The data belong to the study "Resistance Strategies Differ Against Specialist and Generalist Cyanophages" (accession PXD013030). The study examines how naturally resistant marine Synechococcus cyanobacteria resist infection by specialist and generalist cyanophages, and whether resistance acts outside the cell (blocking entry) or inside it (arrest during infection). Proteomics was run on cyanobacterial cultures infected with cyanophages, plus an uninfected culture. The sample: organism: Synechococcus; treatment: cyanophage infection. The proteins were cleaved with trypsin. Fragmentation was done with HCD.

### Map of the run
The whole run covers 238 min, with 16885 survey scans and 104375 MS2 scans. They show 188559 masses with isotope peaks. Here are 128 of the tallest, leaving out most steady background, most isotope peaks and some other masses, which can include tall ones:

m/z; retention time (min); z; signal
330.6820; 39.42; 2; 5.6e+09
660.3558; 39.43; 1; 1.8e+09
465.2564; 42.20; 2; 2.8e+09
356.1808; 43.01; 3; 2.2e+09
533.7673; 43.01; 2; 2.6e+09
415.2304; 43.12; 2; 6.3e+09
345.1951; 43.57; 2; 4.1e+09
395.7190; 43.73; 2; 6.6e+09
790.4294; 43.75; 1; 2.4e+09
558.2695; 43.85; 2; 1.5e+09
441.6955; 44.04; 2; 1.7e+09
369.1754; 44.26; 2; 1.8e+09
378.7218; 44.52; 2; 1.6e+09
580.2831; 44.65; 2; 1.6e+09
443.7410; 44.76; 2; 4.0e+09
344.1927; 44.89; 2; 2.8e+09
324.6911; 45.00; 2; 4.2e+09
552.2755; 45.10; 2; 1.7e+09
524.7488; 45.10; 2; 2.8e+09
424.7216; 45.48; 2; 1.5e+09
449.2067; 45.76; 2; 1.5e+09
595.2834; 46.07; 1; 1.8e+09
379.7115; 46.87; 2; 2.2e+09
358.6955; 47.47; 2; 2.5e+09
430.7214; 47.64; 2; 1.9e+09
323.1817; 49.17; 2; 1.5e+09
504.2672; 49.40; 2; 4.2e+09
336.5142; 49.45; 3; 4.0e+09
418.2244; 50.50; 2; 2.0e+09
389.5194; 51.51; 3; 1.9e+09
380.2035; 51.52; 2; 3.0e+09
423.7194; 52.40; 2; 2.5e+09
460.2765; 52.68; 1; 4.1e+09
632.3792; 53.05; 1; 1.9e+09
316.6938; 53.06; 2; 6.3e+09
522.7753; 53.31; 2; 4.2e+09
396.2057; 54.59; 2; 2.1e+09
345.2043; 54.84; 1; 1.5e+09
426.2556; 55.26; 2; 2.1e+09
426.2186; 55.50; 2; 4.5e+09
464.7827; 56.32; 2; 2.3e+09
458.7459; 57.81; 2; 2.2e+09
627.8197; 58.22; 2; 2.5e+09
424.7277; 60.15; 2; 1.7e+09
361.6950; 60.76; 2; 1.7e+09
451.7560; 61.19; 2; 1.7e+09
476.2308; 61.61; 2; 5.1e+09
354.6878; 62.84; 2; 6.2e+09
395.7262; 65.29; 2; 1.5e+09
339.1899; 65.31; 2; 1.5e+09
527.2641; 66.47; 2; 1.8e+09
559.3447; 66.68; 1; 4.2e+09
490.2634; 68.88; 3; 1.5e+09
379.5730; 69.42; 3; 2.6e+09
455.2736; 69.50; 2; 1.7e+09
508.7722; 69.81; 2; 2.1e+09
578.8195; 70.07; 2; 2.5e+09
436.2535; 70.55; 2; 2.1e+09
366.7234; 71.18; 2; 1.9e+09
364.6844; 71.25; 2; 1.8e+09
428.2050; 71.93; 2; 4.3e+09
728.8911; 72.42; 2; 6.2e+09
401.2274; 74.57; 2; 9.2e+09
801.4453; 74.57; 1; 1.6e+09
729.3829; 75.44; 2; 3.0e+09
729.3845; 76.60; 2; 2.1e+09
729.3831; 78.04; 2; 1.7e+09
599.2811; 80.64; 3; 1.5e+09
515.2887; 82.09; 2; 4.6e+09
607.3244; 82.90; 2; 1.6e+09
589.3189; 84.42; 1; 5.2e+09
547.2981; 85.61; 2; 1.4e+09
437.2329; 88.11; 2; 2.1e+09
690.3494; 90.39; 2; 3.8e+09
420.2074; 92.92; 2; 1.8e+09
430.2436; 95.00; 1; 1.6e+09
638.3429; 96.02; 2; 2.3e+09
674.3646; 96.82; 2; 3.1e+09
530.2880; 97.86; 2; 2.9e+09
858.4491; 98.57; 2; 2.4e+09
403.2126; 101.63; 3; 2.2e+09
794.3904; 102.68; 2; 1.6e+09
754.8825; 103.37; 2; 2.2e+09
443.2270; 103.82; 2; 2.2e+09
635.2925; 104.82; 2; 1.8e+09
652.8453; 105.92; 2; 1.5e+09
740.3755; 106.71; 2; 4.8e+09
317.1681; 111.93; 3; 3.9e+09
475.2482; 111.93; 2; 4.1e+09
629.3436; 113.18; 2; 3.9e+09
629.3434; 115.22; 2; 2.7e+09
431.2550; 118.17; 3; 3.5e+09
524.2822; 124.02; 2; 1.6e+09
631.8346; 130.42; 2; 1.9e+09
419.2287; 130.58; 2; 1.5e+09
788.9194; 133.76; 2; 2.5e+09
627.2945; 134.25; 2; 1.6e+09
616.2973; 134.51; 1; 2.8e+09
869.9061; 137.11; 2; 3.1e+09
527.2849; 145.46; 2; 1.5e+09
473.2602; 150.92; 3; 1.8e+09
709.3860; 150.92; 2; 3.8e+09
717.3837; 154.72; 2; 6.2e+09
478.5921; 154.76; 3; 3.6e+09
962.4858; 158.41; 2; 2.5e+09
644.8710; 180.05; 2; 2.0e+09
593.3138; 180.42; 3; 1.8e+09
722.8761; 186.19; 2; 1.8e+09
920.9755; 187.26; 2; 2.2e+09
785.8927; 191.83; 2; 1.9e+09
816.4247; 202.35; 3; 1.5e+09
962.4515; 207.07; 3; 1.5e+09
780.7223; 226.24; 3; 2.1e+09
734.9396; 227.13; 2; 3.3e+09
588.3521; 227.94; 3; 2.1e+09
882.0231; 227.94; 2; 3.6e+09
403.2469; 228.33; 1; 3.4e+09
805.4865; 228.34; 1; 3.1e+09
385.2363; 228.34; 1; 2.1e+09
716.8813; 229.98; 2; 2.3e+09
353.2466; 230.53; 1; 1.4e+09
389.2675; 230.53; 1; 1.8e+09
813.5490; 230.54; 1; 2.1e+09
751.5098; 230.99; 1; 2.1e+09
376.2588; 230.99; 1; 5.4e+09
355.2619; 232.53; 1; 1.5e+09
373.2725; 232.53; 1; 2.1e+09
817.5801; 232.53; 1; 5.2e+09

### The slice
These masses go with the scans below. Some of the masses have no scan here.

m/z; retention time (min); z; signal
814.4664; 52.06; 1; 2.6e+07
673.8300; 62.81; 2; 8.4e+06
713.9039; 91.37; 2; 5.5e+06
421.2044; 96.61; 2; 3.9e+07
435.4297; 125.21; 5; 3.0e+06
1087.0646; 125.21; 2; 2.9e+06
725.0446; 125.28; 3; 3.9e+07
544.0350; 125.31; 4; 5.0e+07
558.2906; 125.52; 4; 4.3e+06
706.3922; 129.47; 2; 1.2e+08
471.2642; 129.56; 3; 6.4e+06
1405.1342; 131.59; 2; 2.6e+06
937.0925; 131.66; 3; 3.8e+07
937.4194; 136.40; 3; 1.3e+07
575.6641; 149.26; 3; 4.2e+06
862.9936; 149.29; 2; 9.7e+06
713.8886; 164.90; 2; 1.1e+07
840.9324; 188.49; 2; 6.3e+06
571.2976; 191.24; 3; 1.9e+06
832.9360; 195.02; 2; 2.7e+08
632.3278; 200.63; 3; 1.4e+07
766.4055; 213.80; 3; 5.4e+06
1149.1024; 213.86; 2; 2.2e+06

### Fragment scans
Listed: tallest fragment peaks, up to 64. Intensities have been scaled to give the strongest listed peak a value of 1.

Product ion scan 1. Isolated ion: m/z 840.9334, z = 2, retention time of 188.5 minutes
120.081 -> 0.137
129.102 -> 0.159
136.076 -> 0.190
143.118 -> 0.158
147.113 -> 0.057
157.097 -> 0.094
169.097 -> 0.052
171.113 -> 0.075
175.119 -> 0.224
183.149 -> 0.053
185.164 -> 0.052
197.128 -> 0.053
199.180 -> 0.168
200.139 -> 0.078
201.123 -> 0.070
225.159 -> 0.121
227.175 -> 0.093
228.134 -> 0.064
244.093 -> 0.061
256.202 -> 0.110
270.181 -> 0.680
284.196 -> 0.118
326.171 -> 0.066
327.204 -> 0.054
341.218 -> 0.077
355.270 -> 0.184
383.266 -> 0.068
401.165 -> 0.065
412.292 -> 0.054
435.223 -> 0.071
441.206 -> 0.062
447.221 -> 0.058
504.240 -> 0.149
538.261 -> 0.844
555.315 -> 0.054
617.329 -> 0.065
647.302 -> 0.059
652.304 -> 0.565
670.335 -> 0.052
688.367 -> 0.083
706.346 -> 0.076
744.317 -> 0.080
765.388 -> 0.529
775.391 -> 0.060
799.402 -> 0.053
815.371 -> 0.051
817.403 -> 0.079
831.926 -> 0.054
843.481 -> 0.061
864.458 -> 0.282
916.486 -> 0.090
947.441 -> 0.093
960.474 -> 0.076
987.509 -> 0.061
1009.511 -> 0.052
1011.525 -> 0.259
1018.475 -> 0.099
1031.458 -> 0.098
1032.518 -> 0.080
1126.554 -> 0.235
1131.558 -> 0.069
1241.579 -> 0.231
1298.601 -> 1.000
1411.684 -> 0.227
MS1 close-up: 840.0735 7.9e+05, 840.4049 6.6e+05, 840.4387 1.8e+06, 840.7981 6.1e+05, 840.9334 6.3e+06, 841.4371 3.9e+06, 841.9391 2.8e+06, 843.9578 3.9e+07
Peak assignments:
175.119 y1
538.261 y4
652.304 y5
765.388 y6
864.458 y7
1011.525 y8
1126.554 y9
1241.579 y10
1298.601 y11
1411.684 y12
706.346 y12++
157.097 b2
270.181 b3
383.266 b4
555.315 b6
670.335 b7
817.403 b8
799.402 b8-H2O
129.102 a2
355.270 a4
831.926 parent-H2O++
143.118 GL-CO internal
171.113 GL internal
199.180 LL-CO internal
200.139 LN-CO internal
227.175 LL internal
228.134 LN internal
284.196 GLL internal
327.204 VLN internal
341.218 GLLG internal
401.165 LGDD internal
120.081 imm(F)
136.076 imm(Y)
Interpretation: VGLLGDDFVLNP(ox)SYR (confidence 65%)

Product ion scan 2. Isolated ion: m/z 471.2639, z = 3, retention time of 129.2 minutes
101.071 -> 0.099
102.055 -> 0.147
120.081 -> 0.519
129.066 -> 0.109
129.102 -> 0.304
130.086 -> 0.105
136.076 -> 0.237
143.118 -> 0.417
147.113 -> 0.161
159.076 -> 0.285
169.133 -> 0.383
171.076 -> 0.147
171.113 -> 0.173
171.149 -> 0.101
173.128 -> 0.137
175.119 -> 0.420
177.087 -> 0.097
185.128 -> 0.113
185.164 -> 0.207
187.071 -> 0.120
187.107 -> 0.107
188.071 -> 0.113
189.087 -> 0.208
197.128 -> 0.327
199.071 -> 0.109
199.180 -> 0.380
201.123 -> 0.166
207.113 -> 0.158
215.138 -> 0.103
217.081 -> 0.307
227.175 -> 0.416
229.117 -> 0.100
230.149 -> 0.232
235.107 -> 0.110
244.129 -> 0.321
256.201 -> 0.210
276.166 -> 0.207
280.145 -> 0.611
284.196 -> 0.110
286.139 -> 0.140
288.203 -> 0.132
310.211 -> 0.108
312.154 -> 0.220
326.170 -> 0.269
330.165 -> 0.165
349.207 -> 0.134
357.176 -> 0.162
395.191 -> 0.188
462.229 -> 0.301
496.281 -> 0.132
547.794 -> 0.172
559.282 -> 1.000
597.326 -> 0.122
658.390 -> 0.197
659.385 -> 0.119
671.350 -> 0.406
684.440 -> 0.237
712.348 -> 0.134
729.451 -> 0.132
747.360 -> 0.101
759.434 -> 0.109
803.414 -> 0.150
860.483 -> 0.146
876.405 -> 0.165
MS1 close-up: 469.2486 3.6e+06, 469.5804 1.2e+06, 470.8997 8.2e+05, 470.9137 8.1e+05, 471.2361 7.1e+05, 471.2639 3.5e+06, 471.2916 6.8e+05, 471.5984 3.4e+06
Peak assignments:
175.119 y1
276.166 y2
462.229 y4
559.282 y5
280.145 y5++
747.360 y7
876.405 y8
227.175 b2
199.180 a2
286.139 STP internal
310.211 IPV internal
326.170 PVE internal
102.055 imm(E)
Interpretation: LLIPVESTPGETR (confidence 99%)

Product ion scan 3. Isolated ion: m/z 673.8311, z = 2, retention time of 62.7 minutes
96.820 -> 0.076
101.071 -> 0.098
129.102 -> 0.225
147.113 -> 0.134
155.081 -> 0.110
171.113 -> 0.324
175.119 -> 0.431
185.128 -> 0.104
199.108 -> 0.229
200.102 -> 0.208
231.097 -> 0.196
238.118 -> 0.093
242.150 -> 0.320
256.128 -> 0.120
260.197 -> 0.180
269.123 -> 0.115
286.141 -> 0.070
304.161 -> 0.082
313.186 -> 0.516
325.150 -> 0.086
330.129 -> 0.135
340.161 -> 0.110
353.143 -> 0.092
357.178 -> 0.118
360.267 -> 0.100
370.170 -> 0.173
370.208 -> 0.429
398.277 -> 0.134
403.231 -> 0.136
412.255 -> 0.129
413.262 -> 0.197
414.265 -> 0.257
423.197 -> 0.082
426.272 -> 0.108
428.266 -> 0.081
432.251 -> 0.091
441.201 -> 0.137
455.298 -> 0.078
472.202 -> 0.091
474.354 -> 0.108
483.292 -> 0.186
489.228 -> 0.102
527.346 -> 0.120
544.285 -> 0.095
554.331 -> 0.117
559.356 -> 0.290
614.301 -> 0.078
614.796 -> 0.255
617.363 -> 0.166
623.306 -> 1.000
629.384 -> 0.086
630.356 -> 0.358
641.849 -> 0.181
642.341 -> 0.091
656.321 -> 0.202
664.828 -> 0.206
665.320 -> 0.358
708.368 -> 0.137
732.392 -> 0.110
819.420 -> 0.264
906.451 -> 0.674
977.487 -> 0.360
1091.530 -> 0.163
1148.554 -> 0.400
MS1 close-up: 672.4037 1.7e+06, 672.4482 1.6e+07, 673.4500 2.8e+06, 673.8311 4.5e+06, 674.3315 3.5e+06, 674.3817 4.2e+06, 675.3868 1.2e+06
Peak assignments:
175.119 y1
304.161 y2
403.231 y3
617.363 y5
732.392 y6
819.420 y7
906.451 y8
977.487 y9
1091.530 y10
1148.554 y11
623.306 y12++
199.108 b2
256.128 b3
370.170 b4
614.301 y12-H2O++
614.796 y12-NH3++
238.118 b3-H2O
353.143 b4-NH3
423.197 b5-H2O
171.113 a2
664.828 parent-H2O++
665.320 parent-NH3++
155.081 PG internal
269.123 PGN internal
340.161 PGNA internal
Interpretation: TPGNASSDTIVER (confidence 99%)

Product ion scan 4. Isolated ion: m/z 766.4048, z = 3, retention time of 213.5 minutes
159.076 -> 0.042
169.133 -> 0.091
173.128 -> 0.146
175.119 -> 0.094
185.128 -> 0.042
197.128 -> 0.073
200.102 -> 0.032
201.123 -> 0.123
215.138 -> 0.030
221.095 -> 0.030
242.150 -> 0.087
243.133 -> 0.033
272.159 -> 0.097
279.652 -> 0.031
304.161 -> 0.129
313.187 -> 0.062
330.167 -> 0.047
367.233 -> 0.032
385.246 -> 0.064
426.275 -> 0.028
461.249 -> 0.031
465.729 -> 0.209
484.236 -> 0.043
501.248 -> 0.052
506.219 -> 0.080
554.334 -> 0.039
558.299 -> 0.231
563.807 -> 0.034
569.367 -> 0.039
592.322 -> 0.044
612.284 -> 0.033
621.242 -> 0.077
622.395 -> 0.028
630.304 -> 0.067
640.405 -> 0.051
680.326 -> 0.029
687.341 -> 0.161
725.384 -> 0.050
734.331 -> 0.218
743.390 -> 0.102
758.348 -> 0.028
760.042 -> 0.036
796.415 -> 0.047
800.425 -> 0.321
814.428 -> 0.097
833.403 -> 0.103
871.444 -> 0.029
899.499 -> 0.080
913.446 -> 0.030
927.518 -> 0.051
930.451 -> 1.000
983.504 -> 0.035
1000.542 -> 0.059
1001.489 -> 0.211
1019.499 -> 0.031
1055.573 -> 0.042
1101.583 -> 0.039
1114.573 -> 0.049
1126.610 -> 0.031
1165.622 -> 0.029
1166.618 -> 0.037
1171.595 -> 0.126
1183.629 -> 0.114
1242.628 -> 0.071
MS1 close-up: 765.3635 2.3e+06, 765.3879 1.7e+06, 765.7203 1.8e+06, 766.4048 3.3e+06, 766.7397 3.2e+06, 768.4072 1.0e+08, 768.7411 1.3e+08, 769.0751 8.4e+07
Peak assignments:
175.119 y1
304.161 y2
506.219 y4
621.242 y5
734.331 y6
833.403 y7
930.451 y8
465.729 y8++
1001.489 y9
501.248 y9++
1114.573 y10
1171.595 y11
1242.628 y12
201.123 b2
330.167 b3
630.304 b6
743.390 b7
814.428 b8
927.518 b9
1055.573 b10
1126.610 b11
1183.629 b12
484.236 b5-H2O
725.384 b7-H2O
796.415 b8-H2O
1165.622 b12-H2O
173.128 a2
169.133 PV-CO internal
185.128 IA internal
197.128 PV internal
200.102 AQ internal
215.138 LE-CO internal
242.150 QI internal
243.133 LE internal
313.187 AQI internal
1166.618 b12-H2O 13C
Interpretation: SLETAQIALQAGLAPVLDSDER (confidence 99%)

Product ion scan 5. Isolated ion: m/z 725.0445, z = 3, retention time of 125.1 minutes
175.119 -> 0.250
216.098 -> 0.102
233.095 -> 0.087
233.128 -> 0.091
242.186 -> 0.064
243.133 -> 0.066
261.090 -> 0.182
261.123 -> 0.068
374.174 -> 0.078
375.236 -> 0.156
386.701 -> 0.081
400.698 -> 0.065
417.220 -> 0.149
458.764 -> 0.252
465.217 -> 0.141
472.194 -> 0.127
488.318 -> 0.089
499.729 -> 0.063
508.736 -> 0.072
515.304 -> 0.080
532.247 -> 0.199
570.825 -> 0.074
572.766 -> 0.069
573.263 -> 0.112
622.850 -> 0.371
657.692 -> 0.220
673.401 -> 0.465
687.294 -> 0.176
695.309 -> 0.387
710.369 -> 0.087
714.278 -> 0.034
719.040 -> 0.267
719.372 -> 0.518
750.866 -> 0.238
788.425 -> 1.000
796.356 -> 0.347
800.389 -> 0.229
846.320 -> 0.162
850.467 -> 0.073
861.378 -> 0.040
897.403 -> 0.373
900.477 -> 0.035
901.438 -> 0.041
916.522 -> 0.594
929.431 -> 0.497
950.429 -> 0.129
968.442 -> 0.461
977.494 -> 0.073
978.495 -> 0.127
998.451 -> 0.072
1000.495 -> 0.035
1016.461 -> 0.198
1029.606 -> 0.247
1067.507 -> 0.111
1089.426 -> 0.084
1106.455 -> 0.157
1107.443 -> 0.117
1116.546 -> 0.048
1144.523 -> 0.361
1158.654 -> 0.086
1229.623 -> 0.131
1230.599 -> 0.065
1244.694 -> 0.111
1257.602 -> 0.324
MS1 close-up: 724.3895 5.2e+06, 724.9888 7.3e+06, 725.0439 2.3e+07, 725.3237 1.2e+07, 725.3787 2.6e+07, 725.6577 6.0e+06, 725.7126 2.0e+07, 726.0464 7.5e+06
Peak assignments:
175.119 y1
375.236 y3
488.318 y4
673.401 y6
788.425 y7
916.522 y8
458.764 y8++
1029.606 y9
515.304 y9++
1244.694 y11
622.850 y11++
850.467 y15++
657.692 y17+++
573.263 b5
800.389 b7
400.698 b7++
929.431 b8
465.217 b8++
1016.461 b9
508.736 b9++
1144.523 b10
572.766 b10++
1257.602 b11
750.866 b13++
570.825 y10-NH3++
998.451 b9-H2O
499.729 b9-H2O++
901.438 a8
719.040 parent-H2O+++
719.372 parent-NH3+++
216.098 SQ internal
242.186 LK internal
243.133 LE internal
Interpretation: SDRDVNLESQLKDGQITVR (confidence 99%)

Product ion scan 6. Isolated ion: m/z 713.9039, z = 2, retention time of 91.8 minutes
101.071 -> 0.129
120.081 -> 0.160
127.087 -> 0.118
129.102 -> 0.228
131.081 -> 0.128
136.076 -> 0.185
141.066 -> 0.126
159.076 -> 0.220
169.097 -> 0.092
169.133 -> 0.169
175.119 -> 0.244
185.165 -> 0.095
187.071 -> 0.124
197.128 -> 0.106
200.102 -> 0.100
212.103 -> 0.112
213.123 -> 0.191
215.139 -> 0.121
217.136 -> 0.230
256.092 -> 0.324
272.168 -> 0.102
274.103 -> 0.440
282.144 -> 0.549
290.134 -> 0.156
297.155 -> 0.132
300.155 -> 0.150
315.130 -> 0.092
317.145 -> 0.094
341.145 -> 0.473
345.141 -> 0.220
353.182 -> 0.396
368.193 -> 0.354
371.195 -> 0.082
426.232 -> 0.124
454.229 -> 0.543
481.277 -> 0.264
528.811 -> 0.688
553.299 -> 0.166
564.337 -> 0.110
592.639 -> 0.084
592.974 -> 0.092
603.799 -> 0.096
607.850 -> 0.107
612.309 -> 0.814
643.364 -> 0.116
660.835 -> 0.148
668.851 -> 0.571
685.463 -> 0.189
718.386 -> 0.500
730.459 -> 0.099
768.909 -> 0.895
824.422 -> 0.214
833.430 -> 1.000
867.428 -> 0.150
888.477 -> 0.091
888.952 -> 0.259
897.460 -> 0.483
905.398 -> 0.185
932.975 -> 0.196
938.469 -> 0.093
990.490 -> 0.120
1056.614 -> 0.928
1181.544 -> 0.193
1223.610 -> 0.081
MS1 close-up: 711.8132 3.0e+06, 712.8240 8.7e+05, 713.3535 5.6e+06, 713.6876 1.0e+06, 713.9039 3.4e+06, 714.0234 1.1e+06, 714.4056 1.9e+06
Peak assignments:
175.119 y1
730.459 y7
1056.614 y11
528.811 y11++
607.850 y13++
643.364 y14++
213.123 b2
300.155 b3
371.195 b4
282.144 b3-H2O
353.182 b4-H2O
317.145 SAGT internal
Interpretation: (ac)-VASAPASAGTKGVIR (confidence 90%)

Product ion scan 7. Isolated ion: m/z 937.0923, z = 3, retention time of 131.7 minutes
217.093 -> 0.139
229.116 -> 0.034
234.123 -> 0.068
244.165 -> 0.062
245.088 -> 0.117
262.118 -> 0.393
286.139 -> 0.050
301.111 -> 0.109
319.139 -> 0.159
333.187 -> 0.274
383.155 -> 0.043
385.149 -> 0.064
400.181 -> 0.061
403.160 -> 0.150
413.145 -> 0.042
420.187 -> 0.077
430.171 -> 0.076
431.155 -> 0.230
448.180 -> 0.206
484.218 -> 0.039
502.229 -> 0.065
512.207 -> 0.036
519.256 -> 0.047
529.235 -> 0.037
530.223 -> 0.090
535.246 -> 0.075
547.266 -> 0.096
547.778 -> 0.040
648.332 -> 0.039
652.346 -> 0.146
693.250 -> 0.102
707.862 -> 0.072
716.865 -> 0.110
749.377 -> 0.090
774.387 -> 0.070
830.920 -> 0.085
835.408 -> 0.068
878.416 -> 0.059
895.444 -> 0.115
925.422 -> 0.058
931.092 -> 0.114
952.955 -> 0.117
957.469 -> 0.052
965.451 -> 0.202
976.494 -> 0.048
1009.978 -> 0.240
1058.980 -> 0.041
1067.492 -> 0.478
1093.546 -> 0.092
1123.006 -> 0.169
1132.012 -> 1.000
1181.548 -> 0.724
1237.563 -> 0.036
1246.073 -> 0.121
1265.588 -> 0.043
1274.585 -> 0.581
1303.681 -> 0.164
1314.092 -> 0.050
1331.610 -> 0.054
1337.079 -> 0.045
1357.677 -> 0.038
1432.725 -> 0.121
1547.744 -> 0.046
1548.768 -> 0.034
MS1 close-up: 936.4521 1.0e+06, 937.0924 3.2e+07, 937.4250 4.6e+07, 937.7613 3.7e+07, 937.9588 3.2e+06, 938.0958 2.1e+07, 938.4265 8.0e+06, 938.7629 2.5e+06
Peak assignments:
333.187 y3
535.246 y5
648.332 y6
749.377 y7
878.416 y8
965.451 y9
1093.546 y10
1303.681 y12
652.346 y12++
1432.725 y13
716.865 y13++
1547.744 y14
774.387 y14++
830.920 y15++
895.444 y16++
952.955 y17++
1009.978 y18++
1067.492 y19++
1132.012 y20++
1246.073 y22++
1274.585 y23++
1331.610 y24++
262.118 b2
319.139 b3
448.180 b4
707.862 y13-H2O++
1058.980 y19-NH3++
1123.006 y20-H2O++
1237.563 y22-NH3++
430.171 b4-H2O
431.155 b4-NH3
529.235 b5-H2O
530.223 b5-NH3
234.123 a2
420.187 a4
931.092 parent-H2O+++
229.116 EV internal
286.139 GEV internal
301.111 NGE internal
400.181 NGEV internal
Interpretation: FNGEVEDNDELDEPIKSETLSDGTR (confidence 99%)

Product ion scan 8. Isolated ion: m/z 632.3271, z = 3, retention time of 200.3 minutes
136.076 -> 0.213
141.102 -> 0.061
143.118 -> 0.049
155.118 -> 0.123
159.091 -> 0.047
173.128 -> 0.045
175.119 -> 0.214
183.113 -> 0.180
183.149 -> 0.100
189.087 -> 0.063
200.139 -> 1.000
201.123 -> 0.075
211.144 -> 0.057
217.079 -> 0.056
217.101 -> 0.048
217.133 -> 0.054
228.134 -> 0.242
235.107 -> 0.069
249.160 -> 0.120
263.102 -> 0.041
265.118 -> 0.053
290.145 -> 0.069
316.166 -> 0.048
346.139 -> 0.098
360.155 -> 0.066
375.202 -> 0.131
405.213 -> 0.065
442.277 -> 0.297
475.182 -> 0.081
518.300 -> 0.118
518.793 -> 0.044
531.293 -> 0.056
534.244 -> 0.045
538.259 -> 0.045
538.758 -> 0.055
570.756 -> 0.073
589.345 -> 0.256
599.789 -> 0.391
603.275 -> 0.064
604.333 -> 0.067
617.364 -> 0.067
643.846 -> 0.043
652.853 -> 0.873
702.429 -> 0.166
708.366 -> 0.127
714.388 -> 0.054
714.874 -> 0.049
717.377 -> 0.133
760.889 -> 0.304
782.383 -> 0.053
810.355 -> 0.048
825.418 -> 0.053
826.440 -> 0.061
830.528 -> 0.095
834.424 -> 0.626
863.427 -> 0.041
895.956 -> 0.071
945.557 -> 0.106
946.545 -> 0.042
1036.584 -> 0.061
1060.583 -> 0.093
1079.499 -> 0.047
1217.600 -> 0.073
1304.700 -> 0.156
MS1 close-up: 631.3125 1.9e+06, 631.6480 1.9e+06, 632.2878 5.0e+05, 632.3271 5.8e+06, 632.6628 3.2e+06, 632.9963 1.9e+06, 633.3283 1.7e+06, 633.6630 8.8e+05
Peak assignments:
175.119 y1
442.277 y4
589.345 y5
702.429 y6
830.528 y7
945.557 y8
1060.583 y9
604.333 y10++
1304.700 y11
652.853 y11++
717.377 y12++
760.889 y13++
834.424 y14++
228.134 b2
375.202 b3
825.418 b14++
643.846 y11-H2O++
708.366 y12-H2O++
200.139 a2
235.107 FS internal
263.102 FD internal
360.155 PFD internal
475.182 PFDD internal
603.275 PFDDK internal
Interpretation: NLFSEPFDDKLFPVAR (confidence 99%)

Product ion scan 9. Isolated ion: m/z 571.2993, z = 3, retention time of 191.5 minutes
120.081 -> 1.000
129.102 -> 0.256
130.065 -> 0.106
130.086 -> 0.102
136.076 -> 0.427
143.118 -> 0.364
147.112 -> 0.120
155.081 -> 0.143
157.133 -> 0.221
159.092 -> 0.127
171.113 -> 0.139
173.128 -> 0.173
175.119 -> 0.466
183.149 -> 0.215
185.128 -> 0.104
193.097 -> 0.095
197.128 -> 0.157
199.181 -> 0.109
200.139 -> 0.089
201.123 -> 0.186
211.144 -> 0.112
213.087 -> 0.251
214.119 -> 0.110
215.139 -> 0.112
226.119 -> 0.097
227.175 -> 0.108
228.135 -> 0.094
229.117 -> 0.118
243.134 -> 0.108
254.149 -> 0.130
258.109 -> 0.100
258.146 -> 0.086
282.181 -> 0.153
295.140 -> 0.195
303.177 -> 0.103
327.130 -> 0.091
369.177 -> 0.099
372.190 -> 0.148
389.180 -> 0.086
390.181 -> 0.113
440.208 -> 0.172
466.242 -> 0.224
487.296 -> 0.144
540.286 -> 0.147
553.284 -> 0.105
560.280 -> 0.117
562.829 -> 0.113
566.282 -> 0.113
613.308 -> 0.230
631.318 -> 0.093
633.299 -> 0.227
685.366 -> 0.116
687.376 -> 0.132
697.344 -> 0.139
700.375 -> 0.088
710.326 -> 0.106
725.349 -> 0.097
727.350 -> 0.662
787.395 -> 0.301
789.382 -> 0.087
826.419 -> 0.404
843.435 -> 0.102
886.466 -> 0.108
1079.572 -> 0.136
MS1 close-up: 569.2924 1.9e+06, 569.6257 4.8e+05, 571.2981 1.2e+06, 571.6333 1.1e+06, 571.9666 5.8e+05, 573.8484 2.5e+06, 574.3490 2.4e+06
Peak assignments:
175.119 y1
303.177 y2
466.242 y3
613.308 y4
727.350 y5
826.419 y6
1079.572 y9
540.286 y9++
787.395 b8
886.466 b9
710.326 y5-NH3
282.181 b3-H2O
254.149 PGV internal
369.177 DPGV internal
120.081 imm(F)
136.076 imm(Y)
Interpretation: VSLFADPGVVNFYQR (confidence 99%)

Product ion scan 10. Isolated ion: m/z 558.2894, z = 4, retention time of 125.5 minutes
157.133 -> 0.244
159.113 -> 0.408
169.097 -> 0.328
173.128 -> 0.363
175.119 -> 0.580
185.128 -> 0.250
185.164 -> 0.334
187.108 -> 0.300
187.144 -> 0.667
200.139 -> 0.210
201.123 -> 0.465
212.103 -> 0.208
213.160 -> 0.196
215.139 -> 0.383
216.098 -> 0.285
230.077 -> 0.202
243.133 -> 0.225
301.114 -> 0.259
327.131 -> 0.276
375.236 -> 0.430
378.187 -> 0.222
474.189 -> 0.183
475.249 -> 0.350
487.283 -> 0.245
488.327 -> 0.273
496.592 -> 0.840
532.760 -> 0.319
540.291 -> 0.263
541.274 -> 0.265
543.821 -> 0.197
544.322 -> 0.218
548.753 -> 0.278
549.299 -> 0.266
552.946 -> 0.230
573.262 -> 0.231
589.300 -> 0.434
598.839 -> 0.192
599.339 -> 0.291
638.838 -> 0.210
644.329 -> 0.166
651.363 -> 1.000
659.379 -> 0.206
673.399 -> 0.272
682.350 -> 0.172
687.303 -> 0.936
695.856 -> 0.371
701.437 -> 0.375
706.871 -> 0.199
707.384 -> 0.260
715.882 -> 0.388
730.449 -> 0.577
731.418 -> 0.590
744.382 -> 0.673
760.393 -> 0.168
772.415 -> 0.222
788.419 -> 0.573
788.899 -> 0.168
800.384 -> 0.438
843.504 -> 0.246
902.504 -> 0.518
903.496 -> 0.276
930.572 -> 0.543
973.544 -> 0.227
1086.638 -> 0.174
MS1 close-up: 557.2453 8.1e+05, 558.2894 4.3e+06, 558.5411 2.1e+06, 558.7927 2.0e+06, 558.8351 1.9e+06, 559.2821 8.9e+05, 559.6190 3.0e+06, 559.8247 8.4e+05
Compared with scan 5, this peptide measures about 57.02 Da heavier. The peaks in common include that scan's b5, b7, y1, y3, y4, y6 and y7. Moved by the same mass, divided by the ion's charge: scan 5's y8 to 973.544, y8++ to 487.283, y9 to 1086.638, y9++ to 543.821, y11++ to 651.363.
Peak assignments:
175.119 y1
375.236 y3
488.327 y4
673.399 y6
788.419 y7
973.544 y8
487.283 y8++
1086.638 y9
543.821 y9++
651.363 y11++
715.882 y12++
772.415 y13++
474.189 b4
573.262 b5
687.303 b6
800.384 b7
598.839 y10-H2O++
599.339 y10-NH3++
706.871 y12-H2O++
707.384 y12-NH3++
301.114 DGQ internal
544.322 y9++ 13C
Interpretation: SDRDVNLESQLK(cam)DGQITVR (confidence 85%)

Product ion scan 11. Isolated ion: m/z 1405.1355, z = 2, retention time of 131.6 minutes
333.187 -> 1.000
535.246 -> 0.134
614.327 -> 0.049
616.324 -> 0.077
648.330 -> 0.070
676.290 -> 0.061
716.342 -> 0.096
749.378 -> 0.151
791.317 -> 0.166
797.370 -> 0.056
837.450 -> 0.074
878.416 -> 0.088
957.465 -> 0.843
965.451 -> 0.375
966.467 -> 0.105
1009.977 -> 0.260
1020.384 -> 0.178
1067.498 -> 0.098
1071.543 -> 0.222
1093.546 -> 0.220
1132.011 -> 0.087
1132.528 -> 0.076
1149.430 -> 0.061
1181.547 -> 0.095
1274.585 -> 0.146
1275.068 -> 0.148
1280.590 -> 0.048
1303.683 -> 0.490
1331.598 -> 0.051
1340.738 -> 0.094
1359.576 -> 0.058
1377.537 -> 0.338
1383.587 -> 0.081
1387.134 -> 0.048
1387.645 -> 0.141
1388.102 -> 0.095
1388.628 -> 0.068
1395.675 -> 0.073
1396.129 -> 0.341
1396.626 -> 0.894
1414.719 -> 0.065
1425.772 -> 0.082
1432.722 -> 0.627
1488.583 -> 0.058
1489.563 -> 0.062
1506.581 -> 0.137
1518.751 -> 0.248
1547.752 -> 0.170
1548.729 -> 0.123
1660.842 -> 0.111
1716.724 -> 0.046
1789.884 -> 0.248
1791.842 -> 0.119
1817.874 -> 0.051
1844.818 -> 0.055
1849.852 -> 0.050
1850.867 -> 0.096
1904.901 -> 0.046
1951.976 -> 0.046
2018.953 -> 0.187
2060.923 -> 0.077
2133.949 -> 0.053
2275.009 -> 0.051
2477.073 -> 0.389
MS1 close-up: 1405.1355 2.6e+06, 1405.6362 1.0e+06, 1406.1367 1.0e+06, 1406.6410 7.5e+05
The same neutral mass as scan 7, at another charge and at about the same time. Recurring here: that scan's y12, y13, y14, y18++, y19++, y20++, y23++ and y24++.
Peak assignments:
333.187 y3
535.246 y5
648.330 y6
749.378 y7
878.416 y8
965.451 y9
1093.546 y10
1303.683 y12
1432.722 y13
1547.752 y14
1660.842 y15
1789.884 y16
1904.901 y17
2018.953 y18
1009.977 y18++
2133.949 y19
1067.498 y19++
1132.011 y20++
1274.585 y23++
1331.598 y24++
676.290 b6
791.317 b7
1020.384 b9
1149.430 b10
1377.537 b12
1506.581 b13
1716.724 b15
1844.818 b16
2275.009 b20
2477.073 b22
1414.719 y13-H2O
1488.583 b13-H2O
1489.563 b13-NH3
1396.129 parent-H2O++
1396.626 parent-NH3++
Interpretation: FNGEVEDNDELDEPIKSETLSDGTR (confidence 99%)

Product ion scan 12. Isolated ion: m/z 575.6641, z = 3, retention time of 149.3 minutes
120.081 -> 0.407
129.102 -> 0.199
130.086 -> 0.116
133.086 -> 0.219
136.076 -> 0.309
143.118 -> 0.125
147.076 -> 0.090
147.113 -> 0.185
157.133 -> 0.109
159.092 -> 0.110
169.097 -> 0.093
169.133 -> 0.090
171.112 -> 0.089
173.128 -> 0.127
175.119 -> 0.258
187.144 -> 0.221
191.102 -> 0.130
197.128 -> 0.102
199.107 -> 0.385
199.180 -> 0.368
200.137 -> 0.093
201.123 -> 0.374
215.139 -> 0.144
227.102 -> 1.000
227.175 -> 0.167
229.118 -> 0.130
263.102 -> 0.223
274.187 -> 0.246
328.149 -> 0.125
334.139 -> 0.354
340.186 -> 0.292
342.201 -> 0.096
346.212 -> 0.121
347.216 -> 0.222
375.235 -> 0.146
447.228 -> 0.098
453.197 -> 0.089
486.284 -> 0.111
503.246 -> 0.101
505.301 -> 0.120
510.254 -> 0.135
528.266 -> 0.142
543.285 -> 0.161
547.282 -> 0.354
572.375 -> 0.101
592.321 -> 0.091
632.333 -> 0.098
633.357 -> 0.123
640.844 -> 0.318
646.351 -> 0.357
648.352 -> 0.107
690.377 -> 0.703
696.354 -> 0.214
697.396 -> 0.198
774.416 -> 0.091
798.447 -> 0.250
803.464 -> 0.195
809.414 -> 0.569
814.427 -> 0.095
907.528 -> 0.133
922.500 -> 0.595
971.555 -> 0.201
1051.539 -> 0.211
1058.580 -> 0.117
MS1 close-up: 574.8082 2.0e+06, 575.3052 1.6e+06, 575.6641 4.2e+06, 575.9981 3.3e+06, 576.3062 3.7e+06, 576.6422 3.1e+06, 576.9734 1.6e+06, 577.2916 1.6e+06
Peak assignments:
147.113 y1
505.301 y5
633.357 y6
690.377 y7
803.464 y8
971.555 y10
486.284 y10++
1058.580 y11
227.175 b2
129.102 y1-H2O
130.086 y1-NH3
201.123 y4-NH3++
199.180 a2
328.149 PET internal
340.186 LPE internal
528.266 PETIS internal
Interpretation: LLPETISPAIGQSASIK (confidence 99%)

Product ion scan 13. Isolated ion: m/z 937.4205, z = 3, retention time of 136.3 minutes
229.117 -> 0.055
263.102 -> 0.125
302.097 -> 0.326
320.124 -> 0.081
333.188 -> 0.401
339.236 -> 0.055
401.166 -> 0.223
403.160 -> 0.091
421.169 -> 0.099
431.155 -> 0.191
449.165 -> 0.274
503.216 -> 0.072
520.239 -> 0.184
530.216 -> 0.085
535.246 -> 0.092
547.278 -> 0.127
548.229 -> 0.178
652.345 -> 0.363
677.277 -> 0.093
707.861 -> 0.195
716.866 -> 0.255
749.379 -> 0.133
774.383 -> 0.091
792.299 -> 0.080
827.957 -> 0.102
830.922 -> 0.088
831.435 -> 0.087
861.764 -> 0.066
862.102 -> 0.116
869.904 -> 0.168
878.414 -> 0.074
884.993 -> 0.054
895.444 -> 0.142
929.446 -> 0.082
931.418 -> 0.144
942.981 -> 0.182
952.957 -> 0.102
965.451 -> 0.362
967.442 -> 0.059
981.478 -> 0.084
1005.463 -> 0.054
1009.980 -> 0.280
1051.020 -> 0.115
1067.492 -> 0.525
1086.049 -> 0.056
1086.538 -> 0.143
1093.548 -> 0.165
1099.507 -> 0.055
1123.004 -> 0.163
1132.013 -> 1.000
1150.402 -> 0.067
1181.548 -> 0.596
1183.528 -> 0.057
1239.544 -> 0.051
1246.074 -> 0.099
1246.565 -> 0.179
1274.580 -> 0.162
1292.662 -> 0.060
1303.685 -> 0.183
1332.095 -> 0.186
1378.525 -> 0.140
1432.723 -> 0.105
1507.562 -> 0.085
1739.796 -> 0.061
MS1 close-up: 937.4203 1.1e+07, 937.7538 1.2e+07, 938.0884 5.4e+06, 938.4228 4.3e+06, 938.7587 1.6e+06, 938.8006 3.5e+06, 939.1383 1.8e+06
Compared with scan 11, the neutral mass is about 0.98 Da heavier. The peaks in common include that scan's y9, y10, y12, y13, y18++, y19++, y20++ and y23++. Moved by the same mass, divided by the ion's charge: that scan's b6 to 677.277, b7 to 792.299, b12 to 1378.525, b13 to 1507.562, y24++ to 1332.095.
Peak assignments:
333.188 y3
535.246 y5
749.379 y7
878.414 y8
965.451 y9
1093.548 y10
547.278 y10++
1303.685 y12
652.345 y12++
1432.723 y13
716.866 y13++
774.383 y14++
830.922 y15++
895.444 y16++
952.957 y17++
1009.980 y18++
1067.492 y19++
1132.013 y20++
1181.548 y21++
1246.074 y22++
1274.580 y23++
1332.095 y24++
263.102 b2
320.124 b3
449.165 b4
548.229 b5
677.277 b6
792.299 b7
1378.525 b12
1507.562 b13
1239.544 b22++
707.861 y13-H2O++
1123.004 y20-H2O++
431.155 b4-H2O
421.169 a4
520.239 a5
931.418 parent-H2O+++
229.117 EV internal
302.097 N(deam)GE internal
339.236 PIK internal
401.166 N(deam)GEV internal
Interpretation: FN(deam)GEVEDNDELDEPIKSETLSDGTR (confidence 98%)

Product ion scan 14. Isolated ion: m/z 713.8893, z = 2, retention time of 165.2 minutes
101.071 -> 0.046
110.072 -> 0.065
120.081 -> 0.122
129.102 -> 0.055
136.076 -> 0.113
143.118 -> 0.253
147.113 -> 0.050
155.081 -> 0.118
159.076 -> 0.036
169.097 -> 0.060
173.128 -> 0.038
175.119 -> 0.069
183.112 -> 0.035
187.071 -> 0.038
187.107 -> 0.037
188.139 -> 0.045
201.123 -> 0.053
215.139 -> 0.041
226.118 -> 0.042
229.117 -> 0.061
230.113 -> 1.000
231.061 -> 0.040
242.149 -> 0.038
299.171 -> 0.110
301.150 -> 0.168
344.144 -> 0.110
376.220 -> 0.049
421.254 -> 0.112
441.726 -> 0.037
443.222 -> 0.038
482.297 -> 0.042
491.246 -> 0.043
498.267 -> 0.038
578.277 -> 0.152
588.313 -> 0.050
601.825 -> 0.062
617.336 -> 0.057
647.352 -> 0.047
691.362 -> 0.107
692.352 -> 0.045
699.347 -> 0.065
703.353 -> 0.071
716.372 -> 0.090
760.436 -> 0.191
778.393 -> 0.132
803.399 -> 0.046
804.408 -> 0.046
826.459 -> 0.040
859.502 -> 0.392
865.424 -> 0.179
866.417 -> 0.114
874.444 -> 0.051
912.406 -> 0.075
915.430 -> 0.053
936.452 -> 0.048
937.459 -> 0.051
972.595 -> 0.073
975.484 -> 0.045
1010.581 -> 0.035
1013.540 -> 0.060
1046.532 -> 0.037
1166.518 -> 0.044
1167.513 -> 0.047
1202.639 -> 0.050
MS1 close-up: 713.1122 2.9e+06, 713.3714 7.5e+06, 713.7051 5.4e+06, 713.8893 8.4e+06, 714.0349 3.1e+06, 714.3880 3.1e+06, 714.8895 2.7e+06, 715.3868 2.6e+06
Peak assignments:
230.113 y3
301.150 y4
242.149 b2
588.313 b5
716.372 b6
1013.540 b9
699.347 b6-NH3
101.071 a1
226.118 APG internal
482.297 PSLIA internal
120.081 imm(F)
Interpretation: QLFAQQPSLIAPGG (confidence 65%)

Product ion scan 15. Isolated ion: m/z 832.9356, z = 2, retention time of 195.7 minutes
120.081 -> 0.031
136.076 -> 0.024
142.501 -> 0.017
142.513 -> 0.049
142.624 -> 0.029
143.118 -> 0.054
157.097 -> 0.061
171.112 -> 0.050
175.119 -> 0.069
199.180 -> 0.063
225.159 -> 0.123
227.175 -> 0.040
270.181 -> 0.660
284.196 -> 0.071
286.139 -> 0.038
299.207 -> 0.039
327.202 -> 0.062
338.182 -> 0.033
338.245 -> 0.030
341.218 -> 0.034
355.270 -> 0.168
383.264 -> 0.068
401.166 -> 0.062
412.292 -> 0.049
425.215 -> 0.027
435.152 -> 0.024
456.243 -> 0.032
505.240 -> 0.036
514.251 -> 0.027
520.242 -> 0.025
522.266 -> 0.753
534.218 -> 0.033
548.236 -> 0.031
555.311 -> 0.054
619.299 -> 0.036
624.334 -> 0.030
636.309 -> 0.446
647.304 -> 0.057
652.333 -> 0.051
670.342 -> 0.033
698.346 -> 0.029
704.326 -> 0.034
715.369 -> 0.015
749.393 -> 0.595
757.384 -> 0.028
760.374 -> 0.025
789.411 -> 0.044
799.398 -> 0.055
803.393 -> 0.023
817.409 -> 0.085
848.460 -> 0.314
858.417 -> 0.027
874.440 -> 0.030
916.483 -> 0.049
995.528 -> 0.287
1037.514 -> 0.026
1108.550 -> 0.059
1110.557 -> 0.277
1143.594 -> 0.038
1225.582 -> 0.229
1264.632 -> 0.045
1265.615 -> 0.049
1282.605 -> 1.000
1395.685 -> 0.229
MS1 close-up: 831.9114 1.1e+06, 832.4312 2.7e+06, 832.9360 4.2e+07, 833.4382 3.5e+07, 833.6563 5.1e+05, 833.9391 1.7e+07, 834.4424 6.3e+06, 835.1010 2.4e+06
Peak assignments:
175.119 y1
338.182 y2
425.215 y3
522.266 y4
636.309 y5
749.393 y6
848.460 y7
995.528 y8
1110.557 y9
1225.582 y10
1282.605 y11
1395.685 y12
698.346 y12++
157.097 b2
270.181 b3
383.264 b4
555.311 b6
670.342 b7
817.409 b8
916.483 b9
1143.594 b11
505.240 y4-NH3
652.333 b7-H2O
799.398 b8-H2O
355.270 a4
789.411 a8
143.118 GL-CO internal
171.112 GL internal
199.180 LL-CO internal
227.175 LL internal
284.196 GLL internal
286.139 LGD internal
327.202 VLN internal
341.218 GLLG internal
401.166 LGDD internal
435.152 GDDF internal
120.081 imm(F)
136.076 imm(Y)
Interpretation: VGLLGDDFVLNPSYR (confidence 99%)

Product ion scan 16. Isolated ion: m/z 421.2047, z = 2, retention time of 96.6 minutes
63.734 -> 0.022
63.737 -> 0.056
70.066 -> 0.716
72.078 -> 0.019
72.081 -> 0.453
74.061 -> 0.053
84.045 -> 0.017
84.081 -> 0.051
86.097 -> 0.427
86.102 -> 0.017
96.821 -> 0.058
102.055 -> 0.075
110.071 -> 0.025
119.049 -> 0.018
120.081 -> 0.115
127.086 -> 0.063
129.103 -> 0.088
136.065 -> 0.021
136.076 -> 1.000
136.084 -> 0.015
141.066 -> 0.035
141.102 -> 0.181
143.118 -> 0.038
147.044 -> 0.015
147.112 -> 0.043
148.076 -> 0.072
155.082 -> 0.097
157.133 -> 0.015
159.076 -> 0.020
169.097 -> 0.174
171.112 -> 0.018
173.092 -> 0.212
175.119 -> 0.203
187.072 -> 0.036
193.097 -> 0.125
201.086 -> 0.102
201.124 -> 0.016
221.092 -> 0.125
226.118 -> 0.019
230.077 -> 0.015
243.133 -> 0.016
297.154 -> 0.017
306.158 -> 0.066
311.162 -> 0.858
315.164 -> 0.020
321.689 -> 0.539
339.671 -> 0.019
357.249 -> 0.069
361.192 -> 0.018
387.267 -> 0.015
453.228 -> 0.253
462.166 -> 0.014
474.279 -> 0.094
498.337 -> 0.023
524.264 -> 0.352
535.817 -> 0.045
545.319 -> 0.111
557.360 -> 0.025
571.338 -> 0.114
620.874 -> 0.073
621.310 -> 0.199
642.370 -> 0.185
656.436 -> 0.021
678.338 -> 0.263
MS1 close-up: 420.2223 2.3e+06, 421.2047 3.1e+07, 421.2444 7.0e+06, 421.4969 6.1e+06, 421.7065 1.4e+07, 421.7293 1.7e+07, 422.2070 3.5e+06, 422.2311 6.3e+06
Peak assignments:
175.119 y1
306.158 y2
453.228 y3
524.264 y4
621.310 y5
311.162 y5++
678.338 y6
339.671 y6++
221.092 b2
193.097 a2
127.086 GP-CO internal
141.102 PA-CO internal
155.082 GP internal
169.097 PA internal
226.118 GPA internal
70.066 imm(P)
120.081 imm(F)
136.076 imm(Y)
Interpretation: YGPAFMR (confidence 99%)

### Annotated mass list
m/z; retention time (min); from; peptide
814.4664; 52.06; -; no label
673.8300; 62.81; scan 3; TPGNASSDTIVER
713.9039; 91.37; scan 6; (ac)-VASAPASAGTKGVIR
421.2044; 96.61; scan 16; YGPAFMR
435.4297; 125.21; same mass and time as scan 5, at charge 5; SDRDVNLESQLKDGQITVR
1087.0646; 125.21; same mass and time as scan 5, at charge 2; SDRDVNLESQLKDGQITVR
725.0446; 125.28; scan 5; SDRDVNLESQLKDGQITVR
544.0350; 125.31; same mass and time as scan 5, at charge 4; SDRDVNLESQLKDGQITVR
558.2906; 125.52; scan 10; SDRDVNLESQLK(cam)DGQITVR
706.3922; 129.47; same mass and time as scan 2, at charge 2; LLIPVESTPGETR
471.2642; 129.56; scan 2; LLIPVESTPGETR
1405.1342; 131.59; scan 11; FNGEVEDNDELDEPIKSETLSDGTR
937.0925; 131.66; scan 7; FNGEVEDNDELDEPIKSETLSDGTR
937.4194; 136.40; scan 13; FN(deam)GEVEDNDELDEPIKSETLSDGTR
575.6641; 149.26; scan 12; LLPETISPAIGQSASIK
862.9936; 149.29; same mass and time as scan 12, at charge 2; LLPETISPAIGQSASIK
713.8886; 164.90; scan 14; QLFAQQPSLIAPGG (uncertain)
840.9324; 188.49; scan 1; VGLLGDDFVLNP(ox)SYR (uncertain)
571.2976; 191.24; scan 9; VSLFADPGVVNFYQR
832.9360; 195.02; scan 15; VGLLGDDFVLNPSYR
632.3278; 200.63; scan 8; NLFSEPFDDKLFPVAR
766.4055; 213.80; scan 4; SLETAQIALQAGLAPVLDSDER
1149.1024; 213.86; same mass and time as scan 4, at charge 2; SLETAQIALQAGLAPVLDSDER